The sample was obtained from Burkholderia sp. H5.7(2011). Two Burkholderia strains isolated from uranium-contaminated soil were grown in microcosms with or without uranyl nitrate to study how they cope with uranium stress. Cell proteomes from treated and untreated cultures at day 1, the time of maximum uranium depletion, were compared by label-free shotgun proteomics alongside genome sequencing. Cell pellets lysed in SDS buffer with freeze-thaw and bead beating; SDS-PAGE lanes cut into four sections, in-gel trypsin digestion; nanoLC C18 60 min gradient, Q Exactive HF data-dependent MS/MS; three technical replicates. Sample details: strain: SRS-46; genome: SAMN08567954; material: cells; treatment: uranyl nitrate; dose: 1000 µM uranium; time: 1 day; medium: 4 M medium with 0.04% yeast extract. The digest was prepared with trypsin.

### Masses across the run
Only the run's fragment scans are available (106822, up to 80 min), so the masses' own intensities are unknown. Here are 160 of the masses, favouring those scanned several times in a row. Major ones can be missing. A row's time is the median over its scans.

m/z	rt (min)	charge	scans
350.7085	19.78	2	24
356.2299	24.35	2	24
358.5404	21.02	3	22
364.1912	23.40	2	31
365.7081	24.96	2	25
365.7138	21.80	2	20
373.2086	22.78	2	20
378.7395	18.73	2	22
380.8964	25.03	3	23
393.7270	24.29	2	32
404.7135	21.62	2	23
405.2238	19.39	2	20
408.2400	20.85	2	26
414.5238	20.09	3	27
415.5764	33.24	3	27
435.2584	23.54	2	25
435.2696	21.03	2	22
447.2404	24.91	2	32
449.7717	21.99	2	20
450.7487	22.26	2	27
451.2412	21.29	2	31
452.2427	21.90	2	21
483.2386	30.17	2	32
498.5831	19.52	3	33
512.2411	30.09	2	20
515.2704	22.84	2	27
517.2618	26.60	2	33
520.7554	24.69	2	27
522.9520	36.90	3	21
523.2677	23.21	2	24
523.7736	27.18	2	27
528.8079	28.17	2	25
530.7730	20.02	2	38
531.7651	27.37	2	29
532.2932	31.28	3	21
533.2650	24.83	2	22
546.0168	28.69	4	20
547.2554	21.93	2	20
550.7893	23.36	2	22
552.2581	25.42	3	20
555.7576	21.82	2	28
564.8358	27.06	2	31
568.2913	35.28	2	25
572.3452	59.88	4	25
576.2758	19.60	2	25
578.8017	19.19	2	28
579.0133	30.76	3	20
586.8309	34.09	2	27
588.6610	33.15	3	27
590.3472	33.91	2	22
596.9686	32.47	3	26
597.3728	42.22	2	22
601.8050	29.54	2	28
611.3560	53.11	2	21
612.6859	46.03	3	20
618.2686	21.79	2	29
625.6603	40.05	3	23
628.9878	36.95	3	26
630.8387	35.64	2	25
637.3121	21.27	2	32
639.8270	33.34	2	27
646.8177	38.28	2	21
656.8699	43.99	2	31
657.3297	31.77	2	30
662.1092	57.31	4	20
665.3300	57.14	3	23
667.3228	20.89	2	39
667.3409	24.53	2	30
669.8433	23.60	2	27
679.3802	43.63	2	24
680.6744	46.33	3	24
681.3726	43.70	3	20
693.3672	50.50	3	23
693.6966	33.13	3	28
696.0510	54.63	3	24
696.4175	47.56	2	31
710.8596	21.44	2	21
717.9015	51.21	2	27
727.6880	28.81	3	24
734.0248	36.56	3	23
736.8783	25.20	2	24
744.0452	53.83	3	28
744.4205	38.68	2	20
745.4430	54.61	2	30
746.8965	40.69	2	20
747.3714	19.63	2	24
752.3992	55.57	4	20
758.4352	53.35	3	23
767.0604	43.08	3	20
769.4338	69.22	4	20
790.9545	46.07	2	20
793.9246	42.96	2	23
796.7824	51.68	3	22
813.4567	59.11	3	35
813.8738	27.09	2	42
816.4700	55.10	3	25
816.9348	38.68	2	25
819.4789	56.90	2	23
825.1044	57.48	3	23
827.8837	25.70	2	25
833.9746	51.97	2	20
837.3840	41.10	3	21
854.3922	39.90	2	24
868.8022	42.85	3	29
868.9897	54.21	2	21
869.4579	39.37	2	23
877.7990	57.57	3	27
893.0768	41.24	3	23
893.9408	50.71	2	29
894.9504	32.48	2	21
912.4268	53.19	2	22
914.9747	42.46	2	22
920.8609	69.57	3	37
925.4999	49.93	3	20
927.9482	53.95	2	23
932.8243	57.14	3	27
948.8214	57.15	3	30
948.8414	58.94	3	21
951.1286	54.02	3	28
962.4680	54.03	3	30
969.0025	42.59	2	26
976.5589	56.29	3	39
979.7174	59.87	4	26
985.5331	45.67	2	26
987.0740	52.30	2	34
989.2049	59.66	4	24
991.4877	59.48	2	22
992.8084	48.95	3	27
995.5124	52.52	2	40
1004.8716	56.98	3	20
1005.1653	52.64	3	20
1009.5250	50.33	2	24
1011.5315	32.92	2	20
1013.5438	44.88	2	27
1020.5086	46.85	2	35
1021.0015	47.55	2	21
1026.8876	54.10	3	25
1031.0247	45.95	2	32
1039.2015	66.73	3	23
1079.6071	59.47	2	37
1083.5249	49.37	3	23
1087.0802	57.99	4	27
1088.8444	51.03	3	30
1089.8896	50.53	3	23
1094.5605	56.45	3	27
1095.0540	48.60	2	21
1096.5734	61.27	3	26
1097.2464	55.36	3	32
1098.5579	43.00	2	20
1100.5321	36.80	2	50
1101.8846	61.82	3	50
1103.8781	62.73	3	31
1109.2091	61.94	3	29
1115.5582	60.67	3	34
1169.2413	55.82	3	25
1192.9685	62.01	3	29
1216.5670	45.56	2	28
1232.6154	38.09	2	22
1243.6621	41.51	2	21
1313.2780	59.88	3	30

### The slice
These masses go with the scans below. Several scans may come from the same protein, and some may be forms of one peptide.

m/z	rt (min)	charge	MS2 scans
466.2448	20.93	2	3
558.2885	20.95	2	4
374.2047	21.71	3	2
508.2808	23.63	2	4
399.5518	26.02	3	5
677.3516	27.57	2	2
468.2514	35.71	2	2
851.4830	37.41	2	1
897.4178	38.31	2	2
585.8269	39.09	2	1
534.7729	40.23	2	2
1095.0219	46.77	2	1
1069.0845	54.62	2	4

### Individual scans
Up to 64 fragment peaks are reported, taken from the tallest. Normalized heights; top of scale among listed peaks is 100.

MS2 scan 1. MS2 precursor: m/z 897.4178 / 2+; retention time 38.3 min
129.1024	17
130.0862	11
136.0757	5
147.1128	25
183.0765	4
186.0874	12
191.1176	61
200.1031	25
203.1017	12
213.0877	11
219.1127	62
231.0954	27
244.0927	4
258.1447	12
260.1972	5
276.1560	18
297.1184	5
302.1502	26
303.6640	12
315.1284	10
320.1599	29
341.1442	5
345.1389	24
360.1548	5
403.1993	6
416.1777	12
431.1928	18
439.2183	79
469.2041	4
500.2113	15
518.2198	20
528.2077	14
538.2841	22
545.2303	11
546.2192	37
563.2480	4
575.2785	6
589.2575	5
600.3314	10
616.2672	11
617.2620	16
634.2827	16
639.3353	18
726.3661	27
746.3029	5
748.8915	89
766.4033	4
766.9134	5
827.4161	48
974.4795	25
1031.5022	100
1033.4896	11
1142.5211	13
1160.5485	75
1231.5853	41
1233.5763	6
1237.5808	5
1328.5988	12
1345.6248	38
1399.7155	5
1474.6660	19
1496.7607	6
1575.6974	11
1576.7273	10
Proposed peptide: none found

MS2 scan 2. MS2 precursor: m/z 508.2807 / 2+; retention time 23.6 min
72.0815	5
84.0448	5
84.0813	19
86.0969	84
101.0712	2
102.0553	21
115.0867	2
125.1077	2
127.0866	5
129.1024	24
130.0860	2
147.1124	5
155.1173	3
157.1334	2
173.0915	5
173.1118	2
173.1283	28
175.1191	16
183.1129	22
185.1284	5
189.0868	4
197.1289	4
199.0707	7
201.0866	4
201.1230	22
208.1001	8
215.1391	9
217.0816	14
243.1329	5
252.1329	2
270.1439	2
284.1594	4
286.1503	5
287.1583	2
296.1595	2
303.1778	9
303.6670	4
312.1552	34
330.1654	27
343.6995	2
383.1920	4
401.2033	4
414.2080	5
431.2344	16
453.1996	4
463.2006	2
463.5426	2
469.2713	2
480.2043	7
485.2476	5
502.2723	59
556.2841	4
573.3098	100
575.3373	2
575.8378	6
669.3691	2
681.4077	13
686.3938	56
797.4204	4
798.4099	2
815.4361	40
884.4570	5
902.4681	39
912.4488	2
Proposed peptide: LSELAAQQR 99%
Protein: Periplasmic chaperone PpiD (WJ33_21820, A0A103RLP9, Burkholderia ubonensis)
Peak labels: 175.1191 y1 | 303.1778 y2 | 431.2344 y3 | 502.2723 y4 | 573.3098 y5 | 287.1583 y5++ | 686.3938 y6 | 343.6995 y6++ | 815.4361 y7 | 902.4681 y8 | 201.1230 b2 | 330.1654 b3 | 286.1503 y2-NH3 | 414.2080 y3-NH3 | 485.2476 y4-NH3 | 556.2841 y5-NH3 | 669.3691 y6-NH3 | 797.4204 y7-H2O | 798.4099 y7-NH3 | 884.4570 y8-H2O | 183.1129 b2-H2O | 312.1552 b3-H2O | 173.1283 a2 | 157.1334 int(LA-CO) | 185.1284 int(LA) | 189.0868 int(SE-CO) | 199.0707 int(SE-H2O) | 215.1391 int(EL-CO) | 217.0816 int(SE) | 243.1329 int(EL) | 401.2033 int(SELA) | 84.0448 Imm-E-H2O | 86.0969 Imm-L/I | 101.0712 Imm-Q | 102.0553 Imm-E

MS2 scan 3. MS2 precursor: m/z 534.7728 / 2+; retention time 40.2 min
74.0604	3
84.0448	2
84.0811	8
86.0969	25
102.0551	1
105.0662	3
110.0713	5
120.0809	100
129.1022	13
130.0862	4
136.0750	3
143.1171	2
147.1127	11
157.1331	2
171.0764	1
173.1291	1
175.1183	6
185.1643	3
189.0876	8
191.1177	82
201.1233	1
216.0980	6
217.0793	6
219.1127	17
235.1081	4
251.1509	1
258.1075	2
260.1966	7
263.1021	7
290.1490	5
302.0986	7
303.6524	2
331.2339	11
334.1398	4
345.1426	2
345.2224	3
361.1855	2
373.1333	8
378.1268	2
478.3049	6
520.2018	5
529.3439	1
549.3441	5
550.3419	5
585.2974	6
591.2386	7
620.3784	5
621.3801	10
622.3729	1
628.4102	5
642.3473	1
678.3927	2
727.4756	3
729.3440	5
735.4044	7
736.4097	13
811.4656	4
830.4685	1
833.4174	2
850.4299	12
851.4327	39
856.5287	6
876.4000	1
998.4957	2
Proposed peptide: AFDDAAFALK 99%
Protein: Periplasmic chaperone PpiD (WJ33_21820, A0A103RLP9, Burkholderia ubonensis)
Peak labels: 147.1127 y1 | 260.1966 y2 | 331.2339 y3 | 478.3049 y4 | 549.3441 y5 | 620.3784 y6 | 735.4044 y7 | 850.4299 y8 | 219.1127 b2 | 334.1398 b3 | 520.2018 b5 | 591.2386 b6 | 129.1022 y1-H2O | 130.0862 y1-NH3 | 191.1177 a2 | 235.1081 int(FD-CO) | 258.1075 int(DAA) | 263.1021 int(FD) | 290.1490 int(AAF) | 302.0986 int(DDA) | 361.1855 int(AAFA) | 373.1333 int(DDAA) | 378.1268 int(FDD) | 84.0811 Imm-K-NH3 | 86.0969 Imm-L/I | 120.0809 Imm-F

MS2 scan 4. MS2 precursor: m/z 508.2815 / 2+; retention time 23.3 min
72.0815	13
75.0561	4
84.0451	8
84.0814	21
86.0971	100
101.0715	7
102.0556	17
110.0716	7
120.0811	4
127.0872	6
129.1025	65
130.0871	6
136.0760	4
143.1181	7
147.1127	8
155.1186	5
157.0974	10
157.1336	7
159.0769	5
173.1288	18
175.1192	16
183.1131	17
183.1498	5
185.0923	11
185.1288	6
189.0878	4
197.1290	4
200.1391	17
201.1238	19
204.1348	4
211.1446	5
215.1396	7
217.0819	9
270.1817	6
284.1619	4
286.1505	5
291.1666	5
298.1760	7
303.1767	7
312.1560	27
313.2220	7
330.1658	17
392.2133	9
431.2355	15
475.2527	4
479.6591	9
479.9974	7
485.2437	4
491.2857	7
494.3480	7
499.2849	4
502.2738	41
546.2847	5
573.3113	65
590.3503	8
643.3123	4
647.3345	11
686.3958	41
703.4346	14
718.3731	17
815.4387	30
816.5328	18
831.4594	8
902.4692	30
Same precursor as scan 2 and at about the same time. The peaks in common include scan 2's y1, y2, y3, y4, y5, y6, y7 and y8.
Proposed peptide: LSELAAQQR 99%
Protein: Periplasmic chaperone PpiD (WJ33_21820, A0A103RLP9, Burkholderia ubonensis)
Peak labels: 175.1192 y1 | 303.1767 y2 | 431.2355 y3 | 502.2738 y4 | 573.3113 y5 | 686.3958 y6 | 815.4387 y7 | 902.4692 y8 | 201.1238 b2 | 330.1658 b3 | 286.1505 y2-NH3 | 485.2437 y4-NH3 | 183.1131 b2-H2O | 312.1560 b3-H2O | 173.1288 a2 | 157.1336 int(LA-CO) | 185.1288 int(LA) | 189.0878 int(SE-CO) | 217.0819 int(SE) | 84.0451 Imm-E-H2O | 86.0971 Imm-L/I | 101.0715 Imm-Q | 102.0556 Imm-E

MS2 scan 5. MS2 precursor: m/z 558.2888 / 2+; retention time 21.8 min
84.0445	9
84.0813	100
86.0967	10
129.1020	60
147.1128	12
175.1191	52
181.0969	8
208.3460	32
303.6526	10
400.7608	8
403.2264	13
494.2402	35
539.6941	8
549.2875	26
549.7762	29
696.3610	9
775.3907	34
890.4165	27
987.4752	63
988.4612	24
Proposed peptide: KPDGSIDVER 98%
Protein: Periplasmic chaperone PpiD (WJ33_21820, A0A103RLP9, Burkholderia ubonensis)
Peak labels: 175.1191 y1 | 403.2264 y3 | 775.3907 y7 | 890.4165 y8 | 987.4752 y9 | 494.2402 y9++ | 549.2875 precursor-H2O++ | 549.7762 precursor-NH3++ | 84.0445 Imm-E-H2O | 84.0813 Imm-K-NH3 | 86.0967 Imm-L/I

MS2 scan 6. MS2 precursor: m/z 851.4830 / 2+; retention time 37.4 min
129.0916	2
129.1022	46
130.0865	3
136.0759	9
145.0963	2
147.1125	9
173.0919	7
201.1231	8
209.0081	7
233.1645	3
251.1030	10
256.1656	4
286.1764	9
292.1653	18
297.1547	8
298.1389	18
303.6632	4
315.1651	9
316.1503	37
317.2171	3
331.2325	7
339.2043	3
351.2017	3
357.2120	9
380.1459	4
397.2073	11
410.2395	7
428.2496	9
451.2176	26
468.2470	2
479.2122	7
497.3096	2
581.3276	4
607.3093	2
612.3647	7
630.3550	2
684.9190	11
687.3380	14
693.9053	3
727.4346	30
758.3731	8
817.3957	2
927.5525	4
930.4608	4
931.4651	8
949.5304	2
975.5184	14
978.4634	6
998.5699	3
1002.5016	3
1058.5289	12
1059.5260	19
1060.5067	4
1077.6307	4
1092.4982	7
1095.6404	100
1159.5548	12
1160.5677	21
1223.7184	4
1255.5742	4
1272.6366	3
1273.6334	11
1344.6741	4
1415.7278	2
Proposed peptide: VTDYKPATVPALDAIK 90%
Protein: Periplasmic chaperone PpiD (WJ33_21820, A0A103RLP9, Burkholderia ubonensis)
Peak labels: 147.1125 y1 | 331.2325 y3 | 727.4346 y7 | 927.5525 y9 | 1095.6404 y11 | 1223.7184 y12 | 612.3647 y12++ | 693.9053 y13++ | 201.1231 b2 | 316.1503 b3 | 479.2122 b4 | 607.3093 b5 | 975.5184 b9 | 129.1022 y1-H2O | 130.0865 y1-NH3 | 428.2496 y4-H2O | 1077.6307 y11-H2O | 298.1389 b3-H2O | 687.3380 b6-NH3 | 758.3731 b7-NH3 | 451.2176 a4 | 145.0963 int(AT-CO) | 173.0919 int(AT) | 292.1653 int(YK) | 380.1459 int(TDY) | 397.2073 int(PALD) | 468.2470 int(PALDA) | 581.3276 int(PALDAI) | 136.0759 Imm-Y

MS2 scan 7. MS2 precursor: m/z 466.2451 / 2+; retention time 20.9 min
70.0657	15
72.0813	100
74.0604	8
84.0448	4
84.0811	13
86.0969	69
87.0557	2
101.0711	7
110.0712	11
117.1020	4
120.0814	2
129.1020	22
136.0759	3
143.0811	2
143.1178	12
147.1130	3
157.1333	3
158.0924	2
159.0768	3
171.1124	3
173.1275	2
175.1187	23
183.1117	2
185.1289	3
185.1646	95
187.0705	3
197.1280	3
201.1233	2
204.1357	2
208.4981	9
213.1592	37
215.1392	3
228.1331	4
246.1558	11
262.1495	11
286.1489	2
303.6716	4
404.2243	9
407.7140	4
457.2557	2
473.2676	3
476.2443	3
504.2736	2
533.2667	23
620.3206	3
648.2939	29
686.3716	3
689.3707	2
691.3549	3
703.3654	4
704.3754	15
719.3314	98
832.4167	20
Proposed peptide: VLADETQR 99%
Protein: Periplasmic chaperone PpiD (WJ33_21820, A0A103RLP9, Burkholderia ubonensis)
Peak labels: 175.1187 y1 | 404.2243 y3 | 533.2667 y4 | 648.2939 y5 | 719.3314 y6 | 832.4167 y7 | 213.1592 b2 | 158.0924 y1-NH3 | 286.1489 y2-NH3 | 185.1646 a2 | 157.1333 int(LA-CO) | 159.0768 int(AD-CO) | 185.1289 int(LA) | 187.0705 int(AD) | 72.0813 Imm-V | 74.0604 Imm-T | 84.0448 Imm-E-H2O | 86.0969 Imm-L/I | 101.0711 Imm-Q

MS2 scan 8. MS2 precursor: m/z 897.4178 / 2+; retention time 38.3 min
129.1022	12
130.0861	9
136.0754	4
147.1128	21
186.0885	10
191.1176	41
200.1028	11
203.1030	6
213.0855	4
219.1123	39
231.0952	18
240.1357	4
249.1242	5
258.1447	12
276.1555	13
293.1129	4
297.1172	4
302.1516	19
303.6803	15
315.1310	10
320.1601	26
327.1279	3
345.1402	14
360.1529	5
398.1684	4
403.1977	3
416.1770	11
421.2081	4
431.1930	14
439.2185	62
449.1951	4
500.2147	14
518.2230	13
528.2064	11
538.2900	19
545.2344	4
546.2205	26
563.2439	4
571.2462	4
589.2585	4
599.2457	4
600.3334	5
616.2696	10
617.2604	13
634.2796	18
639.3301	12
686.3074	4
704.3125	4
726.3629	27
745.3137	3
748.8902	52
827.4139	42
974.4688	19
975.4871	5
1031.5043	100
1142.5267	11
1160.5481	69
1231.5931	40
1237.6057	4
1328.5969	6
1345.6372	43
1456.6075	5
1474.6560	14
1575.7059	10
Proposed peptide: not identified

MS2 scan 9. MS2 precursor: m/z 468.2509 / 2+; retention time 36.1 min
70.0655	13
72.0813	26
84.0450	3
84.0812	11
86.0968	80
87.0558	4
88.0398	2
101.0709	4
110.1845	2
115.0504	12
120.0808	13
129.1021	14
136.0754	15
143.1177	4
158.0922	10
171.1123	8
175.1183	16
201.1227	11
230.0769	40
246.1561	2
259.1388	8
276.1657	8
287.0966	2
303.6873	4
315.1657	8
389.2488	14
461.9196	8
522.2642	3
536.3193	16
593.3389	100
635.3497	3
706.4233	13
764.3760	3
Proposed peptide: GGDLGFITR 99%
Protein: Periplasmic chaperone PpiD (WJ33_21820, A0A103RLP9, Burkholderia ubonensis)
Peak labels: 175.1183 y1 | 276.1657 y2 | 389.2488 y3 | 536.3193 y4 | 593.3389 y5 | 706.4233 y6 | 115.0504 b2 | 230.0769 b3 | 158.0922 y1-NH3 | 259.1388 y2-NH3 | 87.0558 a2 | 143.1177 int(LG-CO) | 171.1123 int(LG) | 86.0968 Imm-L/I | 88.0398 Imm-D | 120.0808 Imm-F

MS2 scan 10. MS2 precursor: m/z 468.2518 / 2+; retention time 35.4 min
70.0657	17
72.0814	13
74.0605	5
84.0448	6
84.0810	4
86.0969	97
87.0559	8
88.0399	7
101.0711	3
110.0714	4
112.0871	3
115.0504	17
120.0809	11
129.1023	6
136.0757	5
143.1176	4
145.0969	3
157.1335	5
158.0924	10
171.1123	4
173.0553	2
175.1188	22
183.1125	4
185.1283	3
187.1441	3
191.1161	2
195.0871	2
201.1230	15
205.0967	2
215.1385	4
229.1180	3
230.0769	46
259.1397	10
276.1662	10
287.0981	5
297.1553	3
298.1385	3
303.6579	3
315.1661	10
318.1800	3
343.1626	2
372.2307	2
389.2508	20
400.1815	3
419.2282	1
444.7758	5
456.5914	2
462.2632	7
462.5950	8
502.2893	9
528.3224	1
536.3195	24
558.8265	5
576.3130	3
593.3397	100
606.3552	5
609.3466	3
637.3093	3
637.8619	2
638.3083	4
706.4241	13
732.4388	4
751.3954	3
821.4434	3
Same precursor as scan 9. Recurring here: scan 9's b2, b3, y1, y2, y3, y4, y5 and y6.
Proposed peptide: GGDLGFITR 99%
Protein: Periplasmic chaperone PpiD (WJ33_21820, A0A103RLP9, Burkholderia ubonensis)
Peak labels: 175.1188 y1 | 276.1662 y2 | 389.2508 y3 | 536.3195 y4 | 593.3397 y5 | 706.4241 y6 | 821.4434 y7 | 115.0504 b2 | 230.0769 b3 | 343.1626 b4 | 400.1815 b5 | 158.0924 y1-NH3 | 259.1397 y2-NH3 | 576.3130 y5-NH3 | 87.0559 a2 | 315.1661 a4 | 143.1176 int(LG-CO) | 171.1123 int(LG) | 173.0553 int(GD) | 187.1441 int(IT-CO) | 201.1230 int(DL-CO) | 205.0967 int(GF) | 215.1385 int(IT) | 229.1180 int(DL) | 318.1800 int(LGF) | 419.2282 int(GFIT) | 74.0605 Imm-T | 86.0969 Imm-L/I | 88.0399 Imm-D | 112.0871 Imm-R-NH3 | 120.0809 Imm-F

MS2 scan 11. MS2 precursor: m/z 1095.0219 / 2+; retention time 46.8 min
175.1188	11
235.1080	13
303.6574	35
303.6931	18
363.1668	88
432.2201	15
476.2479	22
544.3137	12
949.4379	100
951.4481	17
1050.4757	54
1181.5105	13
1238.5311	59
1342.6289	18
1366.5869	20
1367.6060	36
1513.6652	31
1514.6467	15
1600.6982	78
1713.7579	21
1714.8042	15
Proposed peptide: YAQLLSFQGMTPEQYQER 99%
Protein: Periplasmic chaperone PpiD (WJ33_21820, A0A103RLP9, Burkholderia ubonensis)
Peak labels: 175.1188 y1 | 432.2201 y3 | 949.4379 y7 | 1050.4757 y8 | 1181.5105 y9 | 1238.5311 y10 | 1366.5869 y11 | 1513.6652 y12 | 1600.6982 y13 | 1713.7579 y14 | 235.1080 b2 | 363.1668 b3 | 476.2479 b4

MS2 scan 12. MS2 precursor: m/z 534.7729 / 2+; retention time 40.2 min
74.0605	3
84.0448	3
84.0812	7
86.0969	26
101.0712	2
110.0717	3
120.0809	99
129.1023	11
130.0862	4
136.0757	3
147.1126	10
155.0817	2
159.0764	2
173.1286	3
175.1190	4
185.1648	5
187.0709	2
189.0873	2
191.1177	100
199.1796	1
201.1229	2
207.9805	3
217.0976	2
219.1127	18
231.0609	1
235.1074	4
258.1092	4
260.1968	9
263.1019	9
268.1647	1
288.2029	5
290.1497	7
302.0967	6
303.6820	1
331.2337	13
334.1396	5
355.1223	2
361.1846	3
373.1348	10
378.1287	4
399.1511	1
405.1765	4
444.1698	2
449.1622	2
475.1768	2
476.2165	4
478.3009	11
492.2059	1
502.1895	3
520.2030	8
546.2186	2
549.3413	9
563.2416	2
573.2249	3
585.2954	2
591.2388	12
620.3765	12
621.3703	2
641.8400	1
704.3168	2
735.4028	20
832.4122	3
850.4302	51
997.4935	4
Same precursor as scan 3 and at about the same time. Shared peaks include that scan's y1, y2, y3, y4, y5, y6, y7 and y8.
Proposed peptide: AFDDAAFALK 99%
Protein: Periplasmic chaperone PpiD (WJ33_21820, A0A103RLP9, Burkholderia ubonensis)
Peak labels: 147.1126 y1 | 260.1968 y2 | 331.2337 y3 | 478.3009 y4 | 549.3413 y5 | 620.3765 y6 | 735.4028 y7 | 850.4302 y8 | 997.4935 y9 | 219.1127 b2 | 334.1396 b3 | 449.1622 b4 | 520.2030 b5 | 591.2388 b6 | 129.1023 y1-H2O | 130.0862 y1-NH3 | 832.4122 y8-H2O | 502.1895 b5-H2O | 573.2249 b6-H2O | 191.1177 a2 | 492.2059 a5 | 563.2416 a6 | 159.0764 int(DA-CO) | 187.0709 int(DA) | 231.0609 int(DD) | 235.1074 int(FD-CO) | 258.1092 int(DAA) | 263.1019 int(FD) | 290.1497 int(AAF) | 302.0967 int(DDA) | 361.1846 int(AAFA) | 373.1348 int(DDAA) | 378.1287 int(FDD) | 405.1765 int(DAAF) | 84.0812 Imm-K-NH3 | 86.0969 Imm-L/I | 120.0809 Imm-F

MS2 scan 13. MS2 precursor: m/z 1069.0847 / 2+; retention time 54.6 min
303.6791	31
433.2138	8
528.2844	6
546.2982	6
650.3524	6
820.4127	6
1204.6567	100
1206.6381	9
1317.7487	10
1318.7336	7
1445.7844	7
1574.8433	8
Proposed peptide: YSLSLQQIPASIVSSAFTPK 90%
Protein: a variant or close relative of Periplasmic chaperone PpiD (WJ33_21820, A0A103RLP9, Burkholderia ubonensis)
Peak labels: 650.3524 y6 | 1204.6567 y12 | 1317.7487 y13 | 1445.7844 y14 | 820.4127 b7 | 1574.8433 b15 | 433.2138 b4-H2O | 546.2982 b5-H2O

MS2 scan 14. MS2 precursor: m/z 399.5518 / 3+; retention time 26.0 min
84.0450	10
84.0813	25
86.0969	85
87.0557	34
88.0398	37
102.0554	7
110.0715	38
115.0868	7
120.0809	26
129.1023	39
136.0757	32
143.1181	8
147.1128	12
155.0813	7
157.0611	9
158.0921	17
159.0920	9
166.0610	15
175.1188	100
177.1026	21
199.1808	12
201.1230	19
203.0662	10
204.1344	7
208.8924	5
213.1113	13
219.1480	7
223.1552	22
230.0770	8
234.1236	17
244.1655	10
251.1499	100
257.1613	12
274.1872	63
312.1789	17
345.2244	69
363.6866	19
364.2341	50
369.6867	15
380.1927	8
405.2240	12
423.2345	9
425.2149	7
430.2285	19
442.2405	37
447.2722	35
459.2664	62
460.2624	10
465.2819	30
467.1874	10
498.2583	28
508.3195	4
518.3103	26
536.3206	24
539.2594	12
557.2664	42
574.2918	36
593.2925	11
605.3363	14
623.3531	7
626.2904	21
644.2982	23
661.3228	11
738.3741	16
Proposed peptide: LHLTASDNAVR 99%
Protein: Periplasmic chaperone PpiD (WJ33_21820, A0A103RLP9, Burkholderia ubonensis)
Peak labels: 175.1188 y1 | 274.1872 y2 | 345.2244 y3 | 459.2664 y4 | 574.2918 y5 | 661.3228 y6 | 251.1499 b2 | 364.2341 b3 | 465.2819 b4 | 536.3206 b5 | 623.3531 b6 | 312.1789 b6++ | 738.3741 b7 | 158.0921 y1-NH3 | 257.1613 y2-NH3 | 442.2405 y4-NH3 | 557.2664 y5-NH3 | 644.2982 y6-NH3 | 447.2722 b4-H2O | 518.3103 b5-H2O | 605.3363 b6-H2O | 223.1552 a2 | 203.0662 int(SD) | 230.0770 int(DN) | 423.2345 int(HLTA) | 86.0969 Imm-L/I | 87.0557 Imm-N | 88.0398 Imm-D | 110.0715 Imm-H

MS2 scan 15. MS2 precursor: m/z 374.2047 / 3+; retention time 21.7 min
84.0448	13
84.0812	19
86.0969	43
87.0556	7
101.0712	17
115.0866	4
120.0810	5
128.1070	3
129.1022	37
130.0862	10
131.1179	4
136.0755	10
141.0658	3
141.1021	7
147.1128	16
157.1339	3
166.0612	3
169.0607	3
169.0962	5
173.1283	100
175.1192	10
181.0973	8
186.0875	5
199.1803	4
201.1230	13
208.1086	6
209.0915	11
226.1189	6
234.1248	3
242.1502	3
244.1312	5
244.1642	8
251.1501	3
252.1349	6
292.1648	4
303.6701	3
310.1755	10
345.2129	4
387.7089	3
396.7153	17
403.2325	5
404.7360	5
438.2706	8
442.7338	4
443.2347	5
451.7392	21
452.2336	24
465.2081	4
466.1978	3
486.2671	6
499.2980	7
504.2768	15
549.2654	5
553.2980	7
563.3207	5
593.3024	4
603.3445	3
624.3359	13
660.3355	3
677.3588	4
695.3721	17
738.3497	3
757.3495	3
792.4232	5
Proposed peptide: SLQPAADKYK 99%
Protein: Periplasmic chaperone PpiD (WJ33_21820, A0A103RLP9, Burkholderia ubonensis)
Peak labels: 147.1128 y1 | 310.1755 y2 | 438.2706 y3 | 553.2980 y4 | 624.3359 y5 | 695.3721 y6 | 792.4232 y7 | 396.7153 y7++ | 201.1230 b2 | 129.1022 y1-H2O | 130.0862 y1-NH3 | 292.1648 y2-H2O | 677.3588 y6-H2O | 387.7089 y7-H2O++ | 451.7392 y8-H2O++ | 452.2336 y8-NH3++ | 173.1283 a2 | 141.1021 int(PA-CO) | 169.0962 int(PA) | 226.1189 int(QP) | 242.1502 int(LQ) | 84.0448 Imm-Q-NH3 | 84.0812 Imm-K-NH3 | 86.0969 Imm-L/I | 101.0712 Imm-Q | 136.0755 Imm-Y
Probably mixed in: GSVTLDR (2+, m/z 374.20): 175.1192 y1 | 244.1312 b3 | 403.2325 y3 | 504.2768 y4 | 603.3445 y5

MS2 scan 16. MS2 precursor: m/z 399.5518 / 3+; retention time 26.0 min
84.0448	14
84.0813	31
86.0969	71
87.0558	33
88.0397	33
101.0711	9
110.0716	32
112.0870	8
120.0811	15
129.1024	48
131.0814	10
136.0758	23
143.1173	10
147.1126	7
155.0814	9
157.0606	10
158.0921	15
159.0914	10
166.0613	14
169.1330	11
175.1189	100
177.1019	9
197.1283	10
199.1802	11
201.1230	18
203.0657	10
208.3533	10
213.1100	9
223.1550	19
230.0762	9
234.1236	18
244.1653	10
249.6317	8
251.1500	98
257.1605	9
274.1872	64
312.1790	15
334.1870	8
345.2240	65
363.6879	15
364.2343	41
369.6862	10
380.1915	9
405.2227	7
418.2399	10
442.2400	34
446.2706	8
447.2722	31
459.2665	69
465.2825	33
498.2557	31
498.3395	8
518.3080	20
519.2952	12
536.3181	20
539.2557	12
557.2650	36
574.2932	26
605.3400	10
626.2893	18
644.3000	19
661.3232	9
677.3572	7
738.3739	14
Same precursor as scan 14 and at about the same time. Shared peaks include scan 14's b6++, b7, y1, y2, y3, y4, y5 and y6.
Proposed peptide: LHLTASDNAVR 99%
Protein: Periplasmic chaperone PpiD (WJ33_21820, A0A103RLP9, Burkholderia ubonensis)
Peak labels: 175.1189 y1 | 274.1872 y2 | 345.2240 y3 | 459.2665 y4 | 574.2932 y5 | 661.3232 y6 | 251.1500 b2 | 364.2343 b3 | 465.2825 b4 | 536.3181 b5 | 312.1790 b6++ | 738.3739 b7 | 158.0921 y1-NH3 | 257.1605 y2-NH3 | 442.2400 y4-NH3 | 557.2650 y5-NH3 | 644.3000 y6-NH3 | 447.2722 b4-H2O | 518.3080 b5-H2O | 605.3400 b6-H2O | 223.1550 a2 | 203.0657 int(SD) | 230.0762 int(DN) | 86.0969 Imm-L/I | 87.0558 Imm-N | 88.0397 Imm-D | 110.0716 Imm-H | 112.0870 Imm-R-NH3

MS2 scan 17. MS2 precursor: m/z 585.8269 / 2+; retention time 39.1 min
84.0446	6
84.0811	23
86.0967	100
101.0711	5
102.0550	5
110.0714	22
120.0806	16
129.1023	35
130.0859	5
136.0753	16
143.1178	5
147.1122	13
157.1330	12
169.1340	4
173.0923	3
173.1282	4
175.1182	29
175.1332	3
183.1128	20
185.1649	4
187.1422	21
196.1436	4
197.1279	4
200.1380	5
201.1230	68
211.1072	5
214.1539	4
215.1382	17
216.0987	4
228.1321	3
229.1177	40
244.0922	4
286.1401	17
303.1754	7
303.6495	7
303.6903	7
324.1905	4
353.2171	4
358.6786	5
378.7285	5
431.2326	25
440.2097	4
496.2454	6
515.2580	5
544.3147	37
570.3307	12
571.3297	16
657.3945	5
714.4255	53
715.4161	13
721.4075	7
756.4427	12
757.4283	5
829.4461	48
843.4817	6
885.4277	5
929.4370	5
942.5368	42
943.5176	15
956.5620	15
Proposed peptide: EVLDGLIQQR 99%
Protein: Periplasmic chaperone PpiD (WJ33_21820, A0A103RLP9, Burkholderia ubonensis)
Peak labels: 175.1182 y1 | 303.1754 y2 | 431.2326 y3 | 544.3147 y4 | 657.3945 y5 | 714.4255 y6 | 829.4461 y7 | 942.5368 y8 | 229.1177 b2 | 211.1072 b2-H2O | 324.1905 b3-H2O | 496.2454 b5-H2O | 102.0550 a1 | 201.1230 a2 | 286.1401 int(LDG) | 84.0446 Imm-E-H2O | 86.0967 Imm-L/I | 101.0711 Imm-Q

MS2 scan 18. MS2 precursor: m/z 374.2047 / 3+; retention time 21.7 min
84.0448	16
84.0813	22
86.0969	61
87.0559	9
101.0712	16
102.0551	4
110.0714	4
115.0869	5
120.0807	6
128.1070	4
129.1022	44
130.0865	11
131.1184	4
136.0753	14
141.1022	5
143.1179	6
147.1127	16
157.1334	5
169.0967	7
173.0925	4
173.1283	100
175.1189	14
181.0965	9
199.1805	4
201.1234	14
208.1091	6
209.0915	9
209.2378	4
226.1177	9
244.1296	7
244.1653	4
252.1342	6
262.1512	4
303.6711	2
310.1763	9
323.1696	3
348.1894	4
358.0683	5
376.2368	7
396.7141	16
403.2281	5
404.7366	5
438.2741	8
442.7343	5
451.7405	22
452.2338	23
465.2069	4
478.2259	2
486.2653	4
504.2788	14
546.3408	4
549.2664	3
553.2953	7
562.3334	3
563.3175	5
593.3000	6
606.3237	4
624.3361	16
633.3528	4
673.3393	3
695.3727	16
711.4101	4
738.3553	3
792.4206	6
The same precursor as scan 15 and at about the same time. The peaks in common include scan 15's y1, y2, y3, y4, y5, y6, y7 and y7++.
Proposed peptide: SLQPAADKYK 99%
Protein: Periplasmic chaperone PpiD (WJ33_21820, A0A103RLP9, Burkholderia ubonensis)
Peak labels: 147.1127 y1 | 310.1763 y2 | 438.2741 y3 | 553.2953 y4 | 624.3361 y5 | 695.3727 y6 | 348.1894 y6++ | 792.4206 y7 | 396.7141 y7++ | 201.1234 b2 | 129.1022 y1-H2O | 130.0865 y1-NH3 | 606.3237 y5-H2O | 451.7405 y8-H2O++ | 452.2338 y8-NH3++ | 173.1283 a2 | 141.1022 int(PA-CO) | 169.0967 int(PA) | 226.1177 int(QP) | 244.1296 int(DK) | 478.2259 int(ADKY) | 84.0448 Imm-Q-NH3 | 84.0813 Imm-K-NH3 | 86.0969 Imm-L/I | 101.0712 Imm-Q | 136.0753 Imm-Y

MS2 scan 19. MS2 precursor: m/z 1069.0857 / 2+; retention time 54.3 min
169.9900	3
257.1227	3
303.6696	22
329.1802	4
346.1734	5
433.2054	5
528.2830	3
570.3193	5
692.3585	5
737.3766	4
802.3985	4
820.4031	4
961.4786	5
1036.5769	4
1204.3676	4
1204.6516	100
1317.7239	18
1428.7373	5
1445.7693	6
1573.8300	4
Same precursor as scan 13 and at about the same time. Recurring here: that scan's b7, y12, y13 and y14.
Proposed peptide: YSLSLQQIPASIVSSAFTPK 90%
Protein: a variant or close relative of Periplasmic chaperone PpiD (WJ33_21820, A0A103RLP9, Burkholderia ubonensis)
Peak labels: 737.3766 y7 | 1036.5769 y10 | 1204.6516 y12 | 1317.7239 y13 | 1445.7693 y14 | 1573.8300 y15 | 692.3585 b6 | 820.4031 b7 | 1428.7373 y14-NH3 | 346.1734 b3-H2O | 433.2054 b4-H2O | 802.3985 b7-H2O | 257.1227 int(QQ) | 329.1802 int(SLQ)

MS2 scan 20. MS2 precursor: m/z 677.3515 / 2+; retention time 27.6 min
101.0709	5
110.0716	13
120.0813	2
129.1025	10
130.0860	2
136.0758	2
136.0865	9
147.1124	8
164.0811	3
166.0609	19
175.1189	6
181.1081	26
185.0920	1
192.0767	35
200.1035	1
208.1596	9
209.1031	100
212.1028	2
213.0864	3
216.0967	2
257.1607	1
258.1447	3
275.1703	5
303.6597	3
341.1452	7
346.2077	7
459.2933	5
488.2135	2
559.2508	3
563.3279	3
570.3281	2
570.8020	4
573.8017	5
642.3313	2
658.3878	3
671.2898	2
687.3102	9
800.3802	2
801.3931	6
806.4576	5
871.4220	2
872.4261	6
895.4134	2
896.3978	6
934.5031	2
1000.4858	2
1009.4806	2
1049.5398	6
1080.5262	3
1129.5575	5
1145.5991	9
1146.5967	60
Proposed peptide: AHPDQFAQIAQK 99%
Protein: Periplasmic chaperone PpiD (WJ33_21820, A0A103RLP9, Burkholderia ubonensis)
Peak labels: 147.1124 y1 | 275.1703 y2 | 346.2077 y3 | 459.2933 y4 | 658.3878 y6 | 1145.5991 y10 | 209.1031 b2 | 895.4134 b8 | 129.1025 y1-H2O | 130.0860 y1-NH3 | 257.1607 y2-H2O | 258.1447 y2-NH3 | 570.3281 y5-NH3 | 181.1081 a2 | 185.0920 int(PD-CO) | 200.1035 int(AQ) | 213.0864 int(PD) | 341.1452 int(PDQ) | 488.2135 int(PDQF) | 559.2508 int(PDQFA) | 687.3102 int(PDQFAQ) | 101.0709 Imm-Q | 110.0716 Imm-H | 120.0813 Imm-F

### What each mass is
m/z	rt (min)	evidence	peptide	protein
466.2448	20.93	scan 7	VLADETQR	Periplasmic chaperone PpiD (A0A103RLP9)
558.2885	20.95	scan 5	KPDGSIDVER	Periplasmic chaperone PpiD (A0A103RLP9)
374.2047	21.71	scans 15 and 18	SLQPAADKYK	Periplasmic chaperone PpiD (A0A103RLP9)
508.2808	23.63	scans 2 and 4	LSELAAQQR	Periplasmic chaperone PpiD (A0A103RLP9)
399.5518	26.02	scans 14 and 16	LHLTASDNAVR	Periplasmic chaperone PpiD (A0A103RLP9)
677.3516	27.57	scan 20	AHPDQFAQIAQK	Periplasmic chaperone PpiD (A0A103RLP9)
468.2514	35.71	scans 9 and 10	GGDLGFITR	Periplasmic chaperone PpiD (A0A103RLP9)
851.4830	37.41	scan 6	VTDYKPATVPALDAIK	Periplasmic chaperone PpiD (A0A103RLP9)
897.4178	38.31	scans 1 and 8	unlabelled	-
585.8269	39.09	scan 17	EVLDGLIQQR	Periplasmic chaperone PpiD (A0A103RLP9)
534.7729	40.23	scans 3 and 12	AFDDAAFALK	Periplasmic chaperone PpiD (A0A103RLP9)
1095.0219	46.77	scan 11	YAQLLSFQGMTPEQYQER	Periplasmic chaperone PpiD (A0A103RLP9)
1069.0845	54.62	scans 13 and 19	YSLSLQQIPASIVSSAFTPK	a variant or close relative of Periplasmic chaperone PpiD (A0A103RLP9)

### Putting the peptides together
- Scans 2, 3, 4, 5, 6, 7, 9, 10, 11, 12, 13, 14, 15, 16, 17, 18, 19 and 20: 12 peptides of Periplasmic chaperone PpiD (WJ33_21820, A0A103RLP9, Burkholderia ubonensis) or of its close relatives.